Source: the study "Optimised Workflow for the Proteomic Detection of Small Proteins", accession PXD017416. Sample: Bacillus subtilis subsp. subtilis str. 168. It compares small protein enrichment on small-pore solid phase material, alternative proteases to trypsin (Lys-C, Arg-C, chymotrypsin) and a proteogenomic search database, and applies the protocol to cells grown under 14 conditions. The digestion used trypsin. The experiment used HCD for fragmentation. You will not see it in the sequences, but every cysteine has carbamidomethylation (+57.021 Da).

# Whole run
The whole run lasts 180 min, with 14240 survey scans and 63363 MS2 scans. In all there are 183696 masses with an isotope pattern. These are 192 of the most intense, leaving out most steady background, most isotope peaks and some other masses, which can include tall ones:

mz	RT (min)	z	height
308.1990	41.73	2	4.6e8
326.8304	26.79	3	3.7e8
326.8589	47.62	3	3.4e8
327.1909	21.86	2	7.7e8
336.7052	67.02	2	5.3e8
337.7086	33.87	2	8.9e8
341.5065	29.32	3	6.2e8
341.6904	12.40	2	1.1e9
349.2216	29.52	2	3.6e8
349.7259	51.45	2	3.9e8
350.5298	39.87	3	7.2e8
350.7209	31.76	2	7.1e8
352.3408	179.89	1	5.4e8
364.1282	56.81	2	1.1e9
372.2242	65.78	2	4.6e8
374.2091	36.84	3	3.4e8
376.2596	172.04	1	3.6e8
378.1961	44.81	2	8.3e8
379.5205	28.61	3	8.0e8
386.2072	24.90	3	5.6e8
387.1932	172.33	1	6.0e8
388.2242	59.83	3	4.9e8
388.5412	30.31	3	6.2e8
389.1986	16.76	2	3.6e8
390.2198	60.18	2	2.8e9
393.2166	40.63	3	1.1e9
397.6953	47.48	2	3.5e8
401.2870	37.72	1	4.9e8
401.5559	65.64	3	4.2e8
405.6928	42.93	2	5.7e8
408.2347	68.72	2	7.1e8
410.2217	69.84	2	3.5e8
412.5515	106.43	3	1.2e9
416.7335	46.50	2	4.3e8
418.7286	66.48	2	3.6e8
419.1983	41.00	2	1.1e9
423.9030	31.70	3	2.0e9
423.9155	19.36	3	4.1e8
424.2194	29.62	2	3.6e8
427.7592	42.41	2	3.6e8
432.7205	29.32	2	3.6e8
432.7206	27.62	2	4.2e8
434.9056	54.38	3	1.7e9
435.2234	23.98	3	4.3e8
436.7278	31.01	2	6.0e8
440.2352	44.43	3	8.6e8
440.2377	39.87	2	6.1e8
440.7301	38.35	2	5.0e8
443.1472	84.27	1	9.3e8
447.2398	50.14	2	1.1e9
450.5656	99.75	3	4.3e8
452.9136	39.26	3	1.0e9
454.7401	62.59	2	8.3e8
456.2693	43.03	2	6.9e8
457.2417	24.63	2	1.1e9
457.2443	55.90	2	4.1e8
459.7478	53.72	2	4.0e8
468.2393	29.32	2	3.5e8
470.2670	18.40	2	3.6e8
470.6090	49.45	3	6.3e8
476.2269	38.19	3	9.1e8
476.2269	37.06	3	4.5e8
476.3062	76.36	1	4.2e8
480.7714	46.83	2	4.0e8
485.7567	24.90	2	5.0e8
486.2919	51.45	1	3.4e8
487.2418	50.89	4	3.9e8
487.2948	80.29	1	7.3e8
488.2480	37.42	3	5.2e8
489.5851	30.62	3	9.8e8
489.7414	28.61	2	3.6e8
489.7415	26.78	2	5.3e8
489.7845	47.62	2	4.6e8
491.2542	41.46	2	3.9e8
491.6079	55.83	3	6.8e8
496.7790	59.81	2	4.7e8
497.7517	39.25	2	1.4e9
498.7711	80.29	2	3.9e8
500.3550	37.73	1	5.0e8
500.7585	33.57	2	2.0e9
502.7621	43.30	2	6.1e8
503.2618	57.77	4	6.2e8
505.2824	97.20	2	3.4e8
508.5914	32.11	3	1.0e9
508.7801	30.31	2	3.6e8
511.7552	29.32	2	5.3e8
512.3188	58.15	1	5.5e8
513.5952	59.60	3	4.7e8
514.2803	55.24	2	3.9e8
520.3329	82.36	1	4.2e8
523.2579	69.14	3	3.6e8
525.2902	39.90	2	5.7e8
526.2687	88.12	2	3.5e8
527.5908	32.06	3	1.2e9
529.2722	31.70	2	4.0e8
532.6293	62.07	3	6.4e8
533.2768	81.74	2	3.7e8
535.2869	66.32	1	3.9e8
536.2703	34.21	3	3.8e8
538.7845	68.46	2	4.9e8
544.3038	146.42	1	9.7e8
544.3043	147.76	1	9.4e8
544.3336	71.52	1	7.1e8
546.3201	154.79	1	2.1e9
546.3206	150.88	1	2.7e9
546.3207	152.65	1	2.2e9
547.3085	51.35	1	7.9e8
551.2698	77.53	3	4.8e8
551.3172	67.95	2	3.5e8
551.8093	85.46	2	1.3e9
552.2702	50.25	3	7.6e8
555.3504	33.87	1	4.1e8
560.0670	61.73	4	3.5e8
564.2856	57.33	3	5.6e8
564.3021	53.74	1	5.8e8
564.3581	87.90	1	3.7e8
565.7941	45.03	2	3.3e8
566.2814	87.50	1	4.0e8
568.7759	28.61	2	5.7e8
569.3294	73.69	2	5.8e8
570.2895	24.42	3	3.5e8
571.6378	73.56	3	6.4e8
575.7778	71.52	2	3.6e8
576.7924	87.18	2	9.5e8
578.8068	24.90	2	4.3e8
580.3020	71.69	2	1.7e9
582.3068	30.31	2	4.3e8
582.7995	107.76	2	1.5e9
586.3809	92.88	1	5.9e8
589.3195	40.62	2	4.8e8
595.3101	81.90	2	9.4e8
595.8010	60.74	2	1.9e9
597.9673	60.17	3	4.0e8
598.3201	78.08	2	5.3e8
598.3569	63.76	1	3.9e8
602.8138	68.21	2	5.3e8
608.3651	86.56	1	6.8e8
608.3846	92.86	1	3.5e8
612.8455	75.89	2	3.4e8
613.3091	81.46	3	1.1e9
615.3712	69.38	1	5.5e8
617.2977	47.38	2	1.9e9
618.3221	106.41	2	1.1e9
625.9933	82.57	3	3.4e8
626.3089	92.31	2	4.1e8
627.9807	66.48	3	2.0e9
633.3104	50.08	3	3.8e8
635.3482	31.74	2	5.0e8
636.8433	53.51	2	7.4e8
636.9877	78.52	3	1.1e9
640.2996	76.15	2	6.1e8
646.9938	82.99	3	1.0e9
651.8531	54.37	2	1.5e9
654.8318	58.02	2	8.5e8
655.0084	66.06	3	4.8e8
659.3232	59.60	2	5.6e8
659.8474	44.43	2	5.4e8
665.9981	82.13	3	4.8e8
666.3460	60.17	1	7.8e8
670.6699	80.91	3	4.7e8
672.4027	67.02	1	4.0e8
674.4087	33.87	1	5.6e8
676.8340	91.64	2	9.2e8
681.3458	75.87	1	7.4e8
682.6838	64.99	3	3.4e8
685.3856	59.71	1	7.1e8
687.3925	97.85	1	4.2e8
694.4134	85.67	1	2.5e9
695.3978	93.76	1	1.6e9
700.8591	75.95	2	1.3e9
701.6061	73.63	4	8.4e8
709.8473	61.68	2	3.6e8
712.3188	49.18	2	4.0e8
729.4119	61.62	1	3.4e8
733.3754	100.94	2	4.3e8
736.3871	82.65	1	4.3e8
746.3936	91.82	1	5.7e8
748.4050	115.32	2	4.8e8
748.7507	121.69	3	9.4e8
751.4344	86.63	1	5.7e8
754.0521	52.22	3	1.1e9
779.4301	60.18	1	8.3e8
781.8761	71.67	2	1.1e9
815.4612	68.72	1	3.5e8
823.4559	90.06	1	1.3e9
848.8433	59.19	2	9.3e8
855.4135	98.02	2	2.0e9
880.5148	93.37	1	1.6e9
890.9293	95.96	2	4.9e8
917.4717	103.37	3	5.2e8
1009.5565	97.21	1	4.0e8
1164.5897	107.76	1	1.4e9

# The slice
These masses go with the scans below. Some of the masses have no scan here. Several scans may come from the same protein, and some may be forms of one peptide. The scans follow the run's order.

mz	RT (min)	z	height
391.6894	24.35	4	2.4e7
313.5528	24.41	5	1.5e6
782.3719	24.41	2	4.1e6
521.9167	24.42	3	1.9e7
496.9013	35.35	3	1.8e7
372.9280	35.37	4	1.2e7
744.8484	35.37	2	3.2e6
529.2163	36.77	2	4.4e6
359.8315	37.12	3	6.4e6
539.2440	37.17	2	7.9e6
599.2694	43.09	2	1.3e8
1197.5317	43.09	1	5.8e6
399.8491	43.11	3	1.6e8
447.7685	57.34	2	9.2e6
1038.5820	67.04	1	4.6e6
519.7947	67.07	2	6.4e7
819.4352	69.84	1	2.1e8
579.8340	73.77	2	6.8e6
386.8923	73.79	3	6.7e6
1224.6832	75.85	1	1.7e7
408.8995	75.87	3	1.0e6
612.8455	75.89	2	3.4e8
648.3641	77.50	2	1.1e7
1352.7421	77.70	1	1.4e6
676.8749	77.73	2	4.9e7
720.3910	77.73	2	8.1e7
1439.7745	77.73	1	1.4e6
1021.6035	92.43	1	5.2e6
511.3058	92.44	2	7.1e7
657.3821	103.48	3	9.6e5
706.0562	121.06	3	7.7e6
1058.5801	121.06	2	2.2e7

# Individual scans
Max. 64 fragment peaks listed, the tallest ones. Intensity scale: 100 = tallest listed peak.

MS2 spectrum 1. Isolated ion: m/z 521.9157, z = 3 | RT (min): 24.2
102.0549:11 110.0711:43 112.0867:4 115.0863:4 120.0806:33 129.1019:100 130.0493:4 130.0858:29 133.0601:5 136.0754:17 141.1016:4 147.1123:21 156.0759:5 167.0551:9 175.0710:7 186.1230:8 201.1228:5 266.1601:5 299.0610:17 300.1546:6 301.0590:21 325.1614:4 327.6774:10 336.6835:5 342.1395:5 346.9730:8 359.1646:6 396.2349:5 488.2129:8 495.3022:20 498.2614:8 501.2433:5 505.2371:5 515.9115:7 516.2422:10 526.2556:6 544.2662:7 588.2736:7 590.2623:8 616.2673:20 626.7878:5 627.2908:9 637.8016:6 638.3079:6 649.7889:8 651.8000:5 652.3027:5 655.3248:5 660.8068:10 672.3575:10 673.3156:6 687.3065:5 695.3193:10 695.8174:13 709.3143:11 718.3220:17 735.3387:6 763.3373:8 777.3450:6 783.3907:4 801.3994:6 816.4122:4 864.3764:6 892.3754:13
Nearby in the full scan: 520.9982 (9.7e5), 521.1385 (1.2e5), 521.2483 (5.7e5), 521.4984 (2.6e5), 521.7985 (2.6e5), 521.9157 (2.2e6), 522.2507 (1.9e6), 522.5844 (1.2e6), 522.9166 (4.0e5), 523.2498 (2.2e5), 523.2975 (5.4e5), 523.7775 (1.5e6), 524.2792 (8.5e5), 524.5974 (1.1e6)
Putative IDs:
* DSREQFEMRTHK (secure)
Matched peaks:
y_1-H2O	129.1019
imm. H	110.0711
imm. F	120.0806
y_1-NH3	130.0858
y_1	147.1123
b_5	616.2673
b_7	892.3754
b_11²⁺	709.3143
imm. E	102.0549
y_5-H2O²⁺	327.6774
y_5	672.3575
precursor-NH3³⁺	516.2422
b_6	763.3373
b_9²⁺	590.2623
b_4	488.2129
a_2	175.0710
precursor-H2O³⁺	515.9115
a_5	588.2736
a_6	735.3387
a_7	864.3764
b_3	359.1646
y_6	801.3994
internal MRTH	526.2556
y_2-H2O	266.1601
y_5²⁺	336.6835
internal SREQ	501.2433
y_5-NH3	655.3248
b_3-NH3	342.1395
y_6-H2O	783.3907
imm. R-NH3	112.0867

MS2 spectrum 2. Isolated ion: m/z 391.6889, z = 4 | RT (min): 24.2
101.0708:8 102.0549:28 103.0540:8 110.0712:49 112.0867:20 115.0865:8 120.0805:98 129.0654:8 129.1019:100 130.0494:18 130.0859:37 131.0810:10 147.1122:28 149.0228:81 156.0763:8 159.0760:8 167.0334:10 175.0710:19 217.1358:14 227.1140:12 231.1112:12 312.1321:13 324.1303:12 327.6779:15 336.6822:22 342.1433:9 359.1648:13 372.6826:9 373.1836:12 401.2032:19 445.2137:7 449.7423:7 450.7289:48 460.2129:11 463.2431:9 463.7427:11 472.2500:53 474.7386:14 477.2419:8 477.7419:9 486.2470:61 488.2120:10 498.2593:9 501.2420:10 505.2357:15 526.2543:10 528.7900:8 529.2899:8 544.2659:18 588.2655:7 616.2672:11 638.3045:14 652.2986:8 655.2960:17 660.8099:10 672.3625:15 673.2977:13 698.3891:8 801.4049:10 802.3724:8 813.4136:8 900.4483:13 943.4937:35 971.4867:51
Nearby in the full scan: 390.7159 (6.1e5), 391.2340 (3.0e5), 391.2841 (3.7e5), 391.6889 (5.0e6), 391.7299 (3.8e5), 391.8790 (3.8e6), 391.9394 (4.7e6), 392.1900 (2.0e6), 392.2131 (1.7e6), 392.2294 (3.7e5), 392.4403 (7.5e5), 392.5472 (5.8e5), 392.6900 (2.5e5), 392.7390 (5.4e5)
The same neutral mass as scan 1, at another charge and at about the same time. Shared peaks include that scan's b_3, b_4, b_5, y_1, y_5, y_5²⁺ and y_6.
Putative IDs:
* DSREQFEMRTHK (secure)
Matched peaks:
y_1-H2O	129.1019
imm. F	120.0805
imm. H	110.0712
y_1-NH3	130.0859
imm. E	102.0549
y_1	147.1122
y_5²⁺	336.6822
imm. R-NH3	112.0867
a_2	175.0710
y_6²⁺	401.2032
y_5	672.3625
y_5-H2O²⁺	327.6779
y_7²⁺	474.7386
b_3	359.1648
internal SRE	373.1836
b_5	616.2672
a_4	460.2129
b_4	488.2120
internal MRTH	526.2543
internal SREQ	501.2420
y_6	801.4049
b_3-NH3	342.1433
imm. Q	101.0708

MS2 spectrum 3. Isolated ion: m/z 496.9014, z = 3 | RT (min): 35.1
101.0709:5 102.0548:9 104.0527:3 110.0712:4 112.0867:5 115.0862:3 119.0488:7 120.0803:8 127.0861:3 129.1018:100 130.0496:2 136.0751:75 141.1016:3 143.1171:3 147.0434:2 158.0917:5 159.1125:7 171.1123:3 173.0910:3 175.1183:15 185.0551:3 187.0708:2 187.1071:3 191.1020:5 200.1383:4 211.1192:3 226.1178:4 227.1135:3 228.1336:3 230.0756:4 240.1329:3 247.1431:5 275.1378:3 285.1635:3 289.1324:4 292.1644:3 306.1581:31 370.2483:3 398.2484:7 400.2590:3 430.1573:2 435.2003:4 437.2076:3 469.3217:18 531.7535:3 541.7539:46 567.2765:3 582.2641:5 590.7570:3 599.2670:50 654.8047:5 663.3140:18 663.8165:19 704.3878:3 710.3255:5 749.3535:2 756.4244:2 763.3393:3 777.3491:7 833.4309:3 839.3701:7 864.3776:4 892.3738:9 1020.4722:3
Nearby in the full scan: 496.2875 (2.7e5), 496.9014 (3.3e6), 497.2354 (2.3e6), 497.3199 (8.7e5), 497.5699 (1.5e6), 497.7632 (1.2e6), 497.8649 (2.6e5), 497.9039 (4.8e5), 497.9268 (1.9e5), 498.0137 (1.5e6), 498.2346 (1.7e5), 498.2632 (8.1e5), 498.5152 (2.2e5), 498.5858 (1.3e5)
Putative IDs:
* YKDSREQFEMR (secure)
Matched peaks:
imm. Y	136.0751
y_9²⁺	599.2670
y_8²⁺	541.7539
y_2	306.1581
y_10²⁺+i	663.8165
y_10²⁺	663.3140
y_1	175.1183
imm. E	102.0548
imm. F	120.0803
y_6	839.3701
y_5	710.3255
y_1-NH3	158.0917
imm. R-NH3	112.0867
imm. Q	101.0709
y_4	582.2641
y_10-NH3²⁺	654.8047
y_3	435.2003
y_2-NH3	289.1324
b_2-NH3	275.1378
y_9-NH3²⁺	590.7570
imm. M	104.0527
b_2	292.1644

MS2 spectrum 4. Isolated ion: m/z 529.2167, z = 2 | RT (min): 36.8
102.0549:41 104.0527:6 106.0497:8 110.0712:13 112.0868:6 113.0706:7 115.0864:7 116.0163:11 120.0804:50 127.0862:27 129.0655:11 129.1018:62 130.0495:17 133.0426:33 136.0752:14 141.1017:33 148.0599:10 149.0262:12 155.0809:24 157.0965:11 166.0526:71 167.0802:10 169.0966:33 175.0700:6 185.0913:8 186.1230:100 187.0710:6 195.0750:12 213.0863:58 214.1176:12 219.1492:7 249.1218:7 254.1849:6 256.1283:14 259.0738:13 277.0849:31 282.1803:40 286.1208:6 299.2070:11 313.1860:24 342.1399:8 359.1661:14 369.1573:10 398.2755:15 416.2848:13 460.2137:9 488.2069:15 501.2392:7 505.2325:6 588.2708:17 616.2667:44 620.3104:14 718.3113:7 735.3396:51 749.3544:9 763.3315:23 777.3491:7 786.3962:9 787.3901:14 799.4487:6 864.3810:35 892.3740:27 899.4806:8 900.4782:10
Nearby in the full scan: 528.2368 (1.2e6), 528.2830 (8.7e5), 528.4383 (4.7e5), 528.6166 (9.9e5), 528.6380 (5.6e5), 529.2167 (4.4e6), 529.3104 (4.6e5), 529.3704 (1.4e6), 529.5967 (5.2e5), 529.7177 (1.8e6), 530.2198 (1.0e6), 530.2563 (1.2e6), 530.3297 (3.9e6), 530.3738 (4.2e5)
Relative to scan 1, the neutral mass is about 506.31 Da lighter. Shared peaks include scan 1's b_3, b_4, b_5, b_6 and b_7. Moved by the same mass: that scan's y_5 to 166.0526 (y_1 here).
Putative IDs:
* DSREQFEM(+15.99) (secure)
Matched peaks:
y_1	166.0526
a_6	735.3396
imm. F	120.0804
b_5	616.2667
imm. E	102.0549
a_7	864.3810
y_2-H2O	277.0849
b_7	892.3740
b_6	763.3315
a_5	588.2708
b_4	488.2069
b_3	359.1661
a_4	460.2137
b_3-NH3	342.1399
internal SREQ	501.2392
imm. R-NH3	112.0868
a_2	175.0700
imm. M	104.0527

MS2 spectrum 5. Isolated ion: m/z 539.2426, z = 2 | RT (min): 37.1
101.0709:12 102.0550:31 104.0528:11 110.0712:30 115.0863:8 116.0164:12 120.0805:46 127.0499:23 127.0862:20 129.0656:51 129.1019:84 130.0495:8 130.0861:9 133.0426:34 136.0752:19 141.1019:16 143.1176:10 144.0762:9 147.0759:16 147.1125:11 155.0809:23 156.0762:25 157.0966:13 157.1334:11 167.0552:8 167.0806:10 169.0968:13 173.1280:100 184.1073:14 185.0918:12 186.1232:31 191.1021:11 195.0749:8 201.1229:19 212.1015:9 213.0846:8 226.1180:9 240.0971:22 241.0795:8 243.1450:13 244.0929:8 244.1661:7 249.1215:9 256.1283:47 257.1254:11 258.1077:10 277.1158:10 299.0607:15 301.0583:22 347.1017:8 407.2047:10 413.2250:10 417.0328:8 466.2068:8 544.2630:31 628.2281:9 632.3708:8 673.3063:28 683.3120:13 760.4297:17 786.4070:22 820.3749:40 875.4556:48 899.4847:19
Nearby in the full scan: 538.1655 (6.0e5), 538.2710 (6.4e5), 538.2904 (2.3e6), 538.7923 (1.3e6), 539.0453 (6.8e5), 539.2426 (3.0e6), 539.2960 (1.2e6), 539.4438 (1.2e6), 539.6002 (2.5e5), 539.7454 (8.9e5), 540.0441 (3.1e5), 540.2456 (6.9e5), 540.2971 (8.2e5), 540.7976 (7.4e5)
Putative IDs:
* EQFEMRTH (secure)
Matched peaks:
imm. F	120.0805
y_6	820.3749
a_1	102.0550
y_4	544.2630
imm. H	110.0712
y_5	673.3063
y_1	156.0762
b_2-H2O	240.0971
imm. Q	101.0709
imm. M	104.0528
y_2	257.1254
b_2	258.1077
y_3	413.2250
b_2-NH3	241.0795
y_7-NH3²⁺	466.2068

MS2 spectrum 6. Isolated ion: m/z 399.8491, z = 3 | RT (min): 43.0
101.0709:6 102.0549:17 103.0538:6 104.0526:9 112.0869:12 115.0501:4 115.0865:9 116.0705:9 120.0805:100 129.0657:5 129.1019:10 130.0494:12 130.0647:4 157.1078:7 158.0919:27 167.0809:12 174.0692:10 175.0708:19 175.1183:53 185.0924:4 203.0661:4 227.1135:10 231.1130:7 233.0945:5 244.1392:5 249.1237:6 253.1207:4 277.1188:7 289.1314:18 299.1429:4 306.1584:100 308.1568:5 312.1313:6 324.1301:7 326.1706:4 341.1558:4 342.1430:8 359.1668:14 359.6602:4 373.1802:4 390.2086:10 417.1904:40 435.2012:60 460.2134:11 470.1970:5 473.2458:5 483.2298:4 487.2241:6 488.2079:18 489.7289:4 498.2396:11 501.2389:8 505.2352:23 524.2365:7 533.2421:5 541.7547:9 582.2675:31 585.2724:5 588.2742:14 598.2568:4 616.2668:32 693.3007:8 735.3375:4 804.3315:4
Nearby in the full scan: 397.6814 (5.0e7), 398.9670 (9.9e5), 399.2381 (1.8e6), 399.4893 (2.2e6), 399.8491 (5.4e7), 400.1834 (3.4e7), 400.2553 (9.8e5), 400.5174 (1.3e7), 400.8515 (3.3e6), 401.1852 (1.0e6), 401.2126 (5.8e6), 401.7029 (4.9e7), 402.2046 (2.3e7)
Relative to scan 3, this peptide measures about 291.16 Da lighter. The peaks in common include scan 3's y_1, y_2, y_3, y_4 and y_8²⁺.
Putative IDs:
* DSREQFEMR (secure)
Matched peaks:
y_2	306.1584
imm. F	120.0805
y_3	435.2012
y_1	175.1183
y_3-H2O	417.1904
b_5	616.2668
y_4	582.2675
y_1-NH3	158.0919
a_2	175.0708
b_4	488.2079
y_2-NH3	289.1314
imm. E	102.0549
a_5	588.2742
b_3	359.1668
imm. R-NH3	112.0869
y_7²⁺	498.2396
a_4	460.2134
y_8²⁺	541.7547
imm. M	104.0526
internal SREQ	501.2389
b_3-NH3	342.1430
y_5-NH3	693.3007
internal FE	277.1188
y_1-H2O	157.1078
internal FE-CO	249.1237
imm. Q	101.0709
b_4-H2O	470.1970
internal SR	244.1392
y_8-NH3²⁺	533.2421
internal SRE	373.1802
b_5-H2O	598.2568
y_7-NH3²⁺	489.7289
b_2	203.0661
b_3-H2O	341.1558

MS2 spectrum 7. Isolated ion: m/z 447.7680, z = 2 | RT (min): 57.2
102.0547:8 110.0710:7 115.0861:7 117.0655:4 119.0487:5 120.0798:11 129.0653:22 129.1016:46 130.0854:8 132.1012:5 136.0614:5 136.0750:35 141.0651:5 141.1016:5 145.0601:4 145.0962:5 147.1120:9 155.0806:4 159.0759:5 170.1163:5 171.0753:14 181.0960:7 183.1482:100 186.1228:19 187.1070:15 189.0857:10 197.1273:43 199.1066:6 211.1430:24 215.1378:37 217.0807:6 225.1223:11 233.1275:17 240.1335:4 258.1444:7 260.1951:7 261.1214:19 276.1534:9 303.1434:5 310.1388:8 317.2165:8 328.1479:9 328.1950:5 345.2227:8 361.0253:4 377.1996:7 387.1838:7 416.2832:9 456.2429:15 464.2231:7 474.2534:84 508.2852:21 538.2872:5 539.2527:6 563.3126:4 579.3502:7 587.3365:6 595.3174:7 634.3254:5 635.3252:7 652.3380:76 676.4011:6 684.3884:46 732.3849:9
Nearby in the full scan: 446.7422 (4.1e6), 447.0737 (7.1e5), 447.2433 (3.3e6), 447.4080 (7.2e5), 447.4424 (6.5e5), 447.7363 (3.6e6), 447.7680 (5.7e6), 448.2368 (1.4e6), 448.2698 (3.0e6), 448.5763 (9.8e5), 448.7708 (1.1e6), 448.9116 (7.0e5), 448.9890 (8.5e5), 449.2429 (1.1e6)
Putative IDs:
* PIPLPTEK (secure)
Matched peaks:
a_2	183.1482
y_4	474.2534
y_6	684.3884
y_1-H2O	129.1016
b_2	211.1430
y_4-H2O	456.2429
y_1	147.1120
y_2	276.1534
internal PTE	328.1479
internal PTE-H2O	310.1388
imm. E	102.0547
y_1-NH3	130.0854
y_2-H2O	258.1444
y_3	377.1996
y_5	587.3365
internal PLPTE	538.2872

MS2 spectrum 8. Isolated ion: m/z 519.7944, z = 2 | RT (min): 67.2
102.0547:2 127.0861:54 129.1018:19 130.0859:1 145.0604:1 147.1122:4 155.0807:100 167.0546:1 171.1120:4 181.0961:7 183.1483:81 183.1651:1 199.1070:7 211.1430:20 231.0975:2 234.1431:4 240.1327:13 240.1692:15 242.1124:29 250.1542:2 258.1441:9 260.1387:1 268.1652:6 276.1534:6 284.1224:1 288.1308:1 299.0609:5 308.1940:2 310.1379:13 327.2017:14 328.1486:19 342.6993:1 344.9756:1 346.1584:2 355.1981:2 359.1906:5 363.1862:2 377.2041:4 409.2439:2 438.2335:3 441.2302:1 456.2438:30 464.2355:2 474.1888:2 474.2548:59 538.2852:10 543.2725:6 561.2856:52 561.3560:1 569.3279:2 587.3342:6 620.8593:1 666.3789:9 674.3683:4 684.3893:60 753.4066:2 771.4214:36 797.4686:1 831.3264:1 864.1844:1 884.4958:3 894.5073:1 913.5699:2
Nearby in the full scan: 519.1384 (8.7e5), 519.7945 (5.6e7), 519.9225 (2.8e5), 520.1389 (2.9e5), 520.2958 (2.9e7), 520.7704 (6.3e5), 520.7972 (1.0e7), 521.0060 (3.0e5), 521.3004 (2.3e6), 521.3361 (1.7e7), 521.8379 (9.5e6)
Compared with scan 7, the neutral mass is about 144.05 Da heavier. Recurring here: that scan's y_1, y_2, y_3, y_4, y_5 and y_6. Shifted by that mass: that scan's b_2 to 355.1981 (b_4 here).
Putative IDs:
* SGPIPLPTEK (secure)
Matched peaks:
y_6	684.3893
y_4	474.2548
y_4-H2O	456.2438
b_3	242.1124
y_1-H2O	129.1018
internal PTE	328.1486
a_4	327.2017
internal PTE-H2O	310.1379
internal PLPTE	538.2852
y_6-H2O	666.3789
y_2-H2O	258.1441
internal GPI	268.1652
y_2	276.1534
y_5	587.3342
y_3-H2O	359.1906
y_3	377.2041
y_1	147.1122
imm. E	102.0547
internal PLPT	409.2439
y_5-H2O	569.3279
internal PIP	308.1940
b_4	355.1981
internal LPTE	441.2302
y_7	797.4686
b_2	145.0604
y_6²⁺	342.6993
y_1-NH3	130.0859

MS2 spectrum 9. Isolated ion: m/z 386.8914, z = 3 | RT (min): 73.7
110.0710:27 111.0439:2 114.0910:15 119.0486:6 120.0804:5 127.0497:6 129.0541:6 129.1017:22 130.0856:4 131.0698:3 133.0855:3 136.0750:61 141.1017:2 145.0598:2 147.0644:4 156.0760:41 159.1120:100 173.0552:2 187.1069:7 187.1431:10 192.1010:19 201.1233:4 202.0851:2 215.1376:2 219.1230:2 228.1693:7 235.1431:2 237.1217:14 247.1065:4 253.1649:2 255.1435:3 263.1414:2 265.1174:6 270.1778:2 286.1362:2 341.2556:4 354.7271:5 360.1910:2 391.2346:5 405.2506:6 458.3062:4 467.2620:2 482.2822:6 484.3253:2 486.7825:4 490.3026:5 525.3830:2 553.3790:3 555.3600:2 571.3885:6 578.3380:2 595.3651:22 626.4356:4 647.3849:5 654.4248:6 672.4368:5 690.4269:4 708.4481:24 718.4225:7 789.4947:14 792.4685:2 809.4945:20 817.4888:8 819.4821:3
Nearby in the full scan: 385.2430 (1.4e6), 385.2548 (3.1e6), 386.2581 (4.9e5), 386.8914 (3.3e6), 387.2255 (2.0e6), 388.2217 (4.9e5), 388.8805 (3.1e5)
Putative IDs:
* SVYTILRAVH (secure)
Matched peaks:
a_2	159.1120
imm. Y	136.0750
y_1	156.0760
imm. H	110.0710
y_6	708.4481
y_5	595.3651
y_7	809.4945
internal YT-CO	237.1217
internal TI-CO	187.1431
b_2	187.1069
y_7²⁺	405.2506
y_4	482.2822
internal YT	265.1174
y_6²⁺	354.7271
internal YT-H2O	247.1065
y_8²⁺	486.7825
y_2	255.1435
y_5-NH3	578.3380
internal TI	215.1376
y_7-NH3	792.4685
internal TILR	484.3253

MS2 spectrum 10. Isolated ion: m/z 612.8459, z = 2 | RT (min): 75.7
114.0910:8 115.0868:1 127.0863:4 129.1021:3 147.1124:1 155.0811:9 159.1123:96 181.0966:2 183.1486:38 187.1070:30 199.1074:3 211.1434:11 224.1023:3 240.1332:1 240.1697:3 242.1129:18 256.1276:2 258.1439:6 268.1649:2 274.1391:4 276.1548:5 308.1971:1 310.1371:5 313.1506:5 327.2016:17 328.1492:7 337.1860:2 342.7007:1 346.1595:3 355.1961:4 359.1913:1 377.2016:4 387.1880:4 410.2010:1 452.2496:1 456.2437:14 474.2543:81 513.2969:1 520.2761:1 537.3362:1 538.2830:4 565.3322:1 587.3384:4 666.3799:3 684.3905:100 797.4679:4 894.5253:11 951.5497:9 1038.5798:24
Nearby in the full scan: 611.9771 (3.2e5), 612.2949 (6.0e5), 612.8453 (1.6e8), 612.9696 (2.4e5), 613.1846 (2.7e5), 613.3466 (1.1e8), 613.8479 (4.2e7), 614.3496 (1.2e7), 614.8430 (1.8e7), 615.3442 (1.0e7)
Against scan 8, the neutral mass is about 186.10 Da heavier. Recurring here: that scan's y_1, y_2, y_3, y_4, y_5, y_6, y_6²⁺ and y_7.
Putative IDs:
* SVSGPIPLPTEK (secure)
Matched peaks:
y_6	684.3905
a_2	159.1123
y_4	474.2543
internal PI-CO	183.1486
b_2	187.1070
y_10	1038.5798
internal SGP	242.1129
y_4-H2O	456.2437
y_8	894.5253
internal PI	211.1434
internal GP	155.0811
y_9	951.5497
internal PTE	328.1492
y_2-H2O	258.1439
y_2	276.1548
b_4-H2O	313.1506
internal PTE-H2O	310.1371
y_5	587.3384
internal PLPTE	538.2830
y_3	377.2016
internal SGPI	355.1961
internal GP-CO	127.0863
y_7	797.4679
b_3	274.1391
internal PT	199.1074
y_1-H2O	129.1021
y_6-H2O	666.3799
internal SGP-H2O	224.1023
internal PT-H2O	181.0966
internal GPI	268.1649
b_3-H2O	256.1276
y_1	147.1124
b_5-H2O	410.2010
y_3-H2O	359.1913
y_6²⁺	342.7007
internal PIP	308.1971

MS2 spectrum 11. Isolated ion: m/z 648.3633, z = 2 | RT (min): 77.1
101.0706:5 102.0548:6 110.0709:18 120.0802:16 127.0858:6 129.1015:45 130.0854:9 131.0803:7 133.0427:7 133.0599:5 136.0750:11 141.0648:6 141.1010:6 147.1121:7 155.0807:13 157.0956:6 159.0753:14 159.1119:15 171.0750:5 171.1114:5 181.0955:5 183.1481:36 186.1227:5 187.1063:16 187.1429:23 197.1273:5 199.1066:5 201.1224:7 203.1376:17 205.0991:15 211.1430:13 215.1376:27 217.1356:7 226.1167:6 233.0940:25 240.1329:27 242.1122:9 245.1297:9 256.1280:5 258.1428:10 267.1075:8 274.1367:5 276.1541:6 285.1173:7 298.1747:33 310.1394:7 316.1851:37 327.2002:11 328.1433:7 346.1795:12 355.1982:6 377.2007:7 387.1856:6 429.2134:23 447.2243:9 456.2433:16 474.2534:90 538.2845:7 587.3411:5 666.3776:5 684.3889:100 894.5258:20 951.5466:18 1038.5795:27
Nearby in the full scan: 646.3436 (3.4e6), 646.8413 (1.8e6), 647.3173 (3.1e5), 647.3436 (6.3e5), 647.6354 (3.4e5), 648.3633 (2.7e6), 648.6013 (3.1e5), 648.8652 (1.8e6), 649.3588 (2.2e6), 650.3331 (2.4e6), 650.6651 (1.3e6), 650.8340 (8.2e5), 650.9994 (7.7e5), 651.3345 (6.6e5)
Relative to scan 10, this peptide measures about 71.03 Da heavier. The peaks in common include scan 10's y_2, y_3, y_4, y_5, y_6, y_8, y_9 and y_10. Moved by the same mass: scan 10's b_2 to 258.1428 (b_3 here).
Putative IDs:
* ASVSGPIPLPTEK (secure)
Matched peaks:
y_6	684.3889
y_4	474.2534
y_1-H2O	129.1015
b_3-H2O	240.1329
y_10	1038.5795
y_8	894.5258
y_9	951.5466
y_4-H2O	456.2433
b_2	159.0753
b_3	258.1428
y_1-NH3	130.0854
internal SGP	242.1122
y_3	377.2007
y_1	147.1121
internal PLPTE	538.2845
a_2	131.0803
imm. E	102.0548
y_2	276.1541
internal SGPI	355.1982
b_2-H2O	141.0648
y_6-H2O	666.3776
y_5	587.3411
internal SVS-H2O	256.1280
internal SVS	274.1367

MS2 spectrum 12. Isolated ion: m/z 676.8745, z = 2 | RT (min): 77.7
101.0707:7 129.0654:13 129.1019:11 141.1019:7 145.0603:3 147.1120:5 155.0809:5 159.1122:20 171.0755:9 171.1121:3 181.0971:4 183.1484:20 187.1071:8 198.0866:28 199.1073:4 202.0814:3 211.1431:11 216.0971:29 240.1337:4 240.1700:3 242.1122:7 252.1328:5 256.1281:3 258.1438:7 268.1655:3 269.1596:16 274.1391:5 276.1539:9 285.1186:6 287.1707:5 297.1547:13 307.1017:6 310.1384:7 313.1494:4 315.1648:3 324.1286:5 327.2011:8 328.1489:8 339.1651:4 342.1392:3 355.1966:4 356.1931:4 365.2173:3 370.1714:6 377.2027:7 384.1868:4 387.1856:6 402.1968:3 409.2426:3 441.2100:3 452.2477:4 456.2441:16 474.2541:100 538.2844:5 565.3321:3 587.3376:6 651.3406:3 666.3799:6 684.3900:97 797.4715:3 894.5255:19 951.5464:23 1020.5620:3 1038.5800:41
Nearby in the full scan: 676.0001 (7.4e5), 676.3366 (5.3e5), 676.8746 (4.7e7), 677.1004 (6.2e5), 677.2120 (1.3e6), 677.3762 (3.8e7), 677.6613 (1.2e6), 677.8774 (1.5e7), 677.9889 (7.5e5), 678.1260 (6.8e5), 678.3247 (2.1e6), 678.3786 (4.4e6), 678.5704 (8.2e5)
Relative to scan 11, this peptide measures about 57.02 Da heavier. Recurring here: scan 11's y_2, y_3, y_4, y_5, y_6, y_8, y_9 and y_10. Moved by the same mass: scan 11's b_2 to 216.0971 (b_3 here), b_3 to 315.1648 (b_4 here).
Putative IDs:
* GASVSGPIPLPTEK (secure)
Matched peaks:
y_4	474.2541
y_6	684.3900
y_10	1038.5800
b_3	216.0971
b_3-H2O	198.0866
y_9	951.5464
internal SV-CO	159.1122
internal PI-CO	183.1484
y_8	894.5255
y_4-H2O	456.2441
b_2	129.0654
b_4-H2O	297.1547
internal PI	211.1431
y_1-H2O	129.1019
y_2	276.1539
internal SV	187.1071
internal PTE	328.1489
internal PTE-H2O	310.1384
a_2	101.0707
y_3	377.2027
internal SGP	242.1122
y_2-H2O	258.1438
y_5	587.3376
y_6-H2O	666.3799
internal GP	155.0809
internal PLPTE	538.2844
y_1	147.1120
internal SVS	274.1391
a_4	287.1707
internal SGPI	355.1966
internal PT-H2O	181.0971
internal PT	199.1073
b_5-H2O	384.1868
y_10-H2O	1020.5620
y_7	797.4715
internal SVS-H2O	256.1281
b_4	315.1648
internal PLPT	409.2426
b_5	402.1968
internal PT-CO	171.1121
internal GPI	268.1655
internal GPIP	365.2173
b_6-H2O	441.2100
internal SG	145.0603
b_8-H2O	651.3406

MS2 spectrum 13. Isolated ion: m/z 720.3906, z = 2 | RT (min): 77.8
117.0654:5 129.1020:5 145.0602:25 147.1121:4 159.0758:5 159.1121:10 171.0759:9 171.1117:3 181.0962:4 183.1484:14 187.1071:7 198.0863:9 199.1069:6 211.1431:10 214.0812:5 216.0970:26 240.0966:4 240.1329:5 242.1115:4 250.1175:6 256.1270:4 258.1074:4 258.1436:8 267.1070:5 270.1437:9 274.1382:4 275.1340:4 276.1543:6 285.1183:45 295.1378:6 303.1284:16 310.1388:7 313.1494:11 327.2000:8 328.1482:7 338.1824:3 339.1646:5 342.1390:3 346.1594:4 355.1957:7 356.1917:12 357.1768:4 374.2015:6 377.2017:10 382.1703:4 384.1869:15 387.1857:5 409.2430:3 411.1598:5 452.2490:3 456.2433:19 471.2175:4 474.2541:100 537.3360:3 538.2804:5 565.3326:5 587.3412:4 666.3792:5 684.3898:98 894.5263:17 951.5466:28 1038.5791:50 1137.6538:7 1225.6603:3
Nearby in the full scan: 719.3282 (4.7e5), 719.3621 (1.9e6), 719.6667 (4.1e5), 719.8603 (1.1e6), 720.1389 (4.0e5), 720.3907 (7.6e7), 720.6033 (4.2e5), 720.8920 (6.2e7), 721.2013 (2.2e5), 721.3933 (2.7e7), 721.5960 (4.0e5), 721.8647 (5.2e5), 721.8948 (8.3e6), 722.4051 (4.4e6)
Compared with scan 12, the neutral mass is about 87.03 Da heavier. The two peak together, so the shorter may have broken off the longer in the ion source. Shared peaks include scan 12's y_2, y_3, y_4, y_5, y_6, y_8, y_9 and y_10. Shifted by that mass: scan 12's b_2 to 216.0970 (b_3 here), b_3 to 303.1284 (b_4 here).
Putative IDs:
* SGASVSGPIPLPTEK (secure)
Matched peaks:
y_4	474.2541
y_6	684.3898
y_10	1038.5791
b_4-H2O	285.1183
y_9	951.5466
b_3	216.0970
b_2	145.0602
y_4-H2O	456.2433
y_8	894.5263
b_4	303.1284
b_5-H2O	384.1869
internal PI-CO	183.1484
internal SV-CO	159.1121
y_3	377.2017
internal PI	211.1431
b_3-H2O	198.0863
y_2-H2O	258.1436
internal PTE	328.1482
internal SV	187.1071
internal PTE-H2O	310.1388
internal SGPI	355.1957
y_11	1137.6538
internal PT	199.1069
y_2	276.1543
y_6-H2O	666.3792
internal AS	159.0758
y_1-H2O	129.1020
a_2	117.0654
a_4	275.1340
internal SGP	242.1115
internal PT-H2O	181.0962
y_1	147.1121
y_5	587.3412
internal SVS-H2O	256.1270
b_6-H2O	471.2175
internal SVS	274.1382
internal PLPT	409.2430
internal PT-CO	171.1117

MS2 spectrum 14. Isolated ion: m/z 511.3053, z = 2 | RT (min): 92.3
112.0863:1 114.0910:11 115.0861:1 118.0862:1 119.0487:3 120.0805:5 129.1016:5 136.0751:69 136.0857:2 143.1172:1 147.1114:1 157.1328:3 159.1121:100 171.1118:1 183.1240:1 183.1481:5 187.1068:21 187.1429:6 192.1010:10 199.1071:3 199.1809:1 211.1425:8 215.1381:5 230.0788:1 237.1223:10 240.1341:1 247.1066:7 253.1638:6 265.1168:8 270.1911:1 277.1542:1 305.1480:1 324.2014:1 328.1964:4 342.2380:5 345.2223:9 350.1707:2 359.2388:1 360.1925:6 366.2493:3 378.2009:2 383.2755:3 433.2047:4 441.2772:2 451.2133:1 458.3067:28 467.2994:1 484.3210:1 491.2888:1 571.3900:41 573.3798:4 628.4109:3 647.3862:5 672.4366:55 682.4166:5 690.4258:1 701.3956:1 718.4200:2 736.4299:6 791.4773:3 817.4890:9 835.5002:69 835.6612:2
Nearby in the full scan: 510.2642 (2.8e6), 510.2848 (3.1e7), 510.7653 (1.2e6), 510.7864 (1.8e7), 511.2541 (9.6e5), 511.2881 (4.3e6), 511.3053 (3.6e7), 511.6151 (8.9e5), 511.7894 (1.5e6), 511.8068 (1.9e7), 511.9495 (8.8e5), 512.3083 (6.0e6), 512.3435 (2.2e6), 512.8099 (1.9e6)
Compared with scan 9, the neutral mass is about 137.06 Da lighter. The peaks in common include that scan's b_2. Shifted by that mass: that scan's y_2 to 118.0862 (y_1 here), y_4 to 345.2223 (y_3 here), y_5 to 458.3067 (y_4 here), y_6 to 571.3900 (y_5 here), y_7 to 672.4366 (y_6 here).
Putative IDs:
* SVYTILRAV (secure)
Matched peaks:
a_2	159.1121
imm. Y	136.0751
y_7	835.5002
y_6	672.4366
y_5	571.3900
y_4	458.3067
b_2	187.1068
internal YT-CO	237.1223
y_7-H2O	817.4890
y_3	345.2223
internal YT	265.1168
internal YT-H2O	247.1066
internal YTI-H2O	360.1925
internal TI-CO	187.1429
internal TI	215.1381
y_3-NH3	328.1964
b_4-H2O	433.2047
internal ILR	383.2755
internal YTI	378.2009
y_4-NH3	441.2772
b_3	350.1707
y_2-H2O	171.1118
internal LR	270.1911
b_4	451.2133
internal TILR	484.3210
y_1	118.0862
imm. R-NH3	112.0863

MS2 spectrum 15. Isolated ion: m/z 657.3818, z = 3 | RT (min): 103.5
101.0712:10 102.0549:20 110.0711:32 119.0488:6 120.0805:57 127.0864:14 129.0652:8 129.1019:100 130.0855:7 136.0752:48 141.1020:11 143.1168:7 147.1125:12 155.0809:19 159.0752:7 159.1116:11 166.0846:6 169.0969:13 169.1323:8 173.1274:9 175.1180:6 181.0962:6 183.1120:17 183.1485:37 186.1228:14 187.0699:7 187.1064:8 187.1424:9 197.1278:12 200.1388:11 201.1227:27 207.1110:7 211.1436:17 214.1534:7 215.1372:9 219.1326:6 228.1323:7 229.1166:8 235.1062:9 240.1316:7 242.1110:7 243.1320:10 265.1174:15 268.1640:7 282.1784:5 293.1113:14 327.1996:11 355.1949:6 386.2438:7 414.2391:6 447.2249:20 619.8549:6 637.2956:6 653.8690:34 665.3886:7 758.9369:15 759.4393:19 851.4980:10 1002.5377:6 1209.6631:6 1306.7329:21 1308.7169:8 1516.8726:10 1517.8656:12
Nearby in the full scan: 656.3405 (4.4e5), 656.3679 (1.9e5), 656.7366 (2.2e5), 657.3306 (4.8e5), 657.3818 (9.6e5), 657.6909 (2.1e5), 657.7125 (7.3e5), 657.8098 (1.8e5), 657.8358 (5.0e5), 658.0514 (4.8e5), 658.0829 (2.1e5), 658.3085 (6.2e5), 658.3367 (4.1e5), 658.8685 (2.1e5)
Putative IDs:
* VSGPIPLPTEKSVYTILR (probable)
Matched peaks:
imm. Y	136.0752
y_11²⁺	653.8690
y_11	1306.7329
imm. E	102.0549
y_13²⁺+i	759.4393
y_13²⁺	758.9369
b_2-H2O	169.0969
y_13+i	1517.8656
a_2	159.1116
y_13	1516.8726
y_7	851.4980
b_2	187.1064
internal SGP	242.1110
y_5	665.3886
internal GPI	268.1640
y_10	1209.6631
internal SGPI	355.1949
y_1	175.1180

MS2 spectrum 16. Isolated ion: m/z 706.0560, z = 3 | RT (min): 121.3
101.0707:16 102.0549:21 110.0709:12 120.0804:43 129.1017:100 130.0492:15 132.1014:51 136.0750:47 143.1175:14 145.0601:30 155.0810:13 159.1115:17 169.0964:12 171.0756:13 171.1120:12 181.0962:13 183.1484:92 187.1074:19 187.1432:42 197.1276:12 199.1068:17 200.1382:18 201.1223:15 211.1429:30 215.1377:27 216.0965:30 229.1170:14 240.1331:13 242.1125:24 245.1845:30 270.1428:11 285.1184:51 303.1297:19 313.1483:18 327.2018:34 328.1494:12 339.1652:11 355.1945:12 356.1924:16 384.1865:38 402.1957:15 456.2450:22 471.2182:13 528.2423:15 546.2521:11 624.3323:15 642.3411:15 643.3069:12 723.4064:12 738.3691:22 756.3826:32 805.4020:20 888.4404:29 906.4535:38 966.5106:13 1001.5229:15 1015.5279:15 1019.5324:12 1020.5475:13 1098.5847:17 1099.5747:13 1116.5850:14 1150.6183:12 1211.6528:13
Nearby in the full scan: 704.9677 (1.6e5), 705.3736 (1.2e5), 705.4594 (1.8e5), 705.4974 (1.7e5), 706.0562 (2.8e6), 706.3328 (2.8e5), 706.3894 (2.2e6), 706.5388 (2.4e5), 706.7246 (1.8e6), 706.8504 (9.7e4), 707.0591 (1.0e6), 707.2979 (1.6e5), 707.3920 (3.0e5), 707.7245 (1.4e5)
Against scan 13, the neutral mass is about 676.38 Da heavier. Shared peaks include that scan's b_2, b_3 and b_4. Moved by the same mass: that scan's y_4 to 1150.6183 (y_10 here).
Putative IDs:
* SGASVSGPIPLPTEKSVYTIL (secure)
Matched peaks:
b_4-H2O	285.1184
y_1	132.1014
imm. Y	136.0750
b_5-H2O	384.1865
b_9	756.3826
y_2	245.1845
b_3	216.0965
b_2	145.0601
internal SGP	242.1125
internal PTEK	456.2450
b_9-H2O	738.3691
imm. E	102.0549
b_4	303.1297
b_5	402.1957
b_7-H2O	528.2423
internal PTEKSV	642.3411
b_11	966.5106
b_6-H2O	471.2182
y_10	1150.6183
internal PTE	328.1494
internal SGPI	355.1945
b_8	643.3069
b_7	546.2521

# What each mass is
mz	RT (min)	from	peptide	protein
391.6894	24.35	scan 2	DSREQFEMRTHK	rpsJ
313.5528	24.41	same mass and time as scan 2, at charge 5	DSREQFEMRTHK	rpsJ
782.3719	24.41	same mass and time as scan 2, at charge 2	DSREQFEMRTHK	rpsJ
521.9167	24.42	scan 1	DSREQFEMRTHK	rpsJ
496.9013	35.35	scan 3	YKDSREQFEMR	rpsJ
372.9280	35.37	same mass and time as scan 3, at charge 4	YKDSREQFEMR	rpsJ
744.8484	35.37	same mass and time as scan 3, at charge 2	YKDSREQFEMR	rpsJ
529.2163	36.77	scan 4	DSREQFEM(+15.99)	rpsJ
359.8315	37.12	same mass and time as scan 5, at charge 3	EQFEMRTH	rpsJ
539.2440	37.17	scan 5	EQFEMRTH	rpsJ
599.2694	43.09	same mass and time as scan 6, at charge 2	DSREQFEMR	rpsJ
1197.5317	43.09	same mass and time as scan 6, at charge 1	DSREQFEMR	rpsJ
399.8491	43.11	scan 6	DSREQFEMR	rpsJ
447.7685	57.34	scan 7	PIPLPTEK	rpsJ
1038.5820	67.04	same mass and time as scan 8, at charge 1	SGPIPLPTEK	rpsJ
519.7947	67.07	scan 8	SGPIPLPTEK	rpsJ
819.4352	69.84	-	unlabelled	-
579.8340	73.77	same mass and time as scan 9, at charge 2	SVYTILRAVH	rpsJ
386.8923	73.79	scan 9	SVYTILRAVH	rpsJ
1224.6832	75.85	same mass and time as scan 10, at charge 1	SVSGPIPLPTEK	rpsJ
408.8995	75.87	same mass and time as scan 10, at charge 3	SVSGPIPLPTEK	rpsJ
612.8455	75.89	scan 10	SVSGPIPLPTEK	rpsJ
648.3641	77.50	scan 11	ASVSGPIPLPTEK	rpsJ
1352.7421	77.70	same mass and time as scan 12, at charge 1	GASVSGPIPLPTEK	rpsJ
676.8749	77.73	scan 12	GASVSGPIPLPTEK	rpsJ
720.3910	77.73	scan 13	SGASVSGPIPLPTEK	rpsJ
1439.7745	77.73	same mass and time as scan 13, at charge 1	SGASVSGPIPLPTEK	rpsJ
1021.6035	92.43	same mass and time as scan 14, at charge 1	SVYTILRAV	rpsJ
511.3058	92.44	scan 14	SVYTILRAV	rpsJ
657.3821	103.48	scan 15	VSGPIPLPTEKSVYTILR	rpsJ
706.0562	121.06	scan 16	SGASVSGPIPLPTEKSVYTIL	rpsJ
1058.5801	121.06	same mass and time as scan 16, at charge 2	SGASVSGPIPLPTEKSVYTIL	rpsJ

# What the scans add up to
- Scans 1, 2, 3, 4, 5, 6, 7, 8, 9, 10, 11, 12, 13, 14, 15 and 16: 15 peptides of Small ribosomal subunit protein uS10 (rpsJ, P21471). These scans cover residues 32-56 and 58-71 of its 102 residues.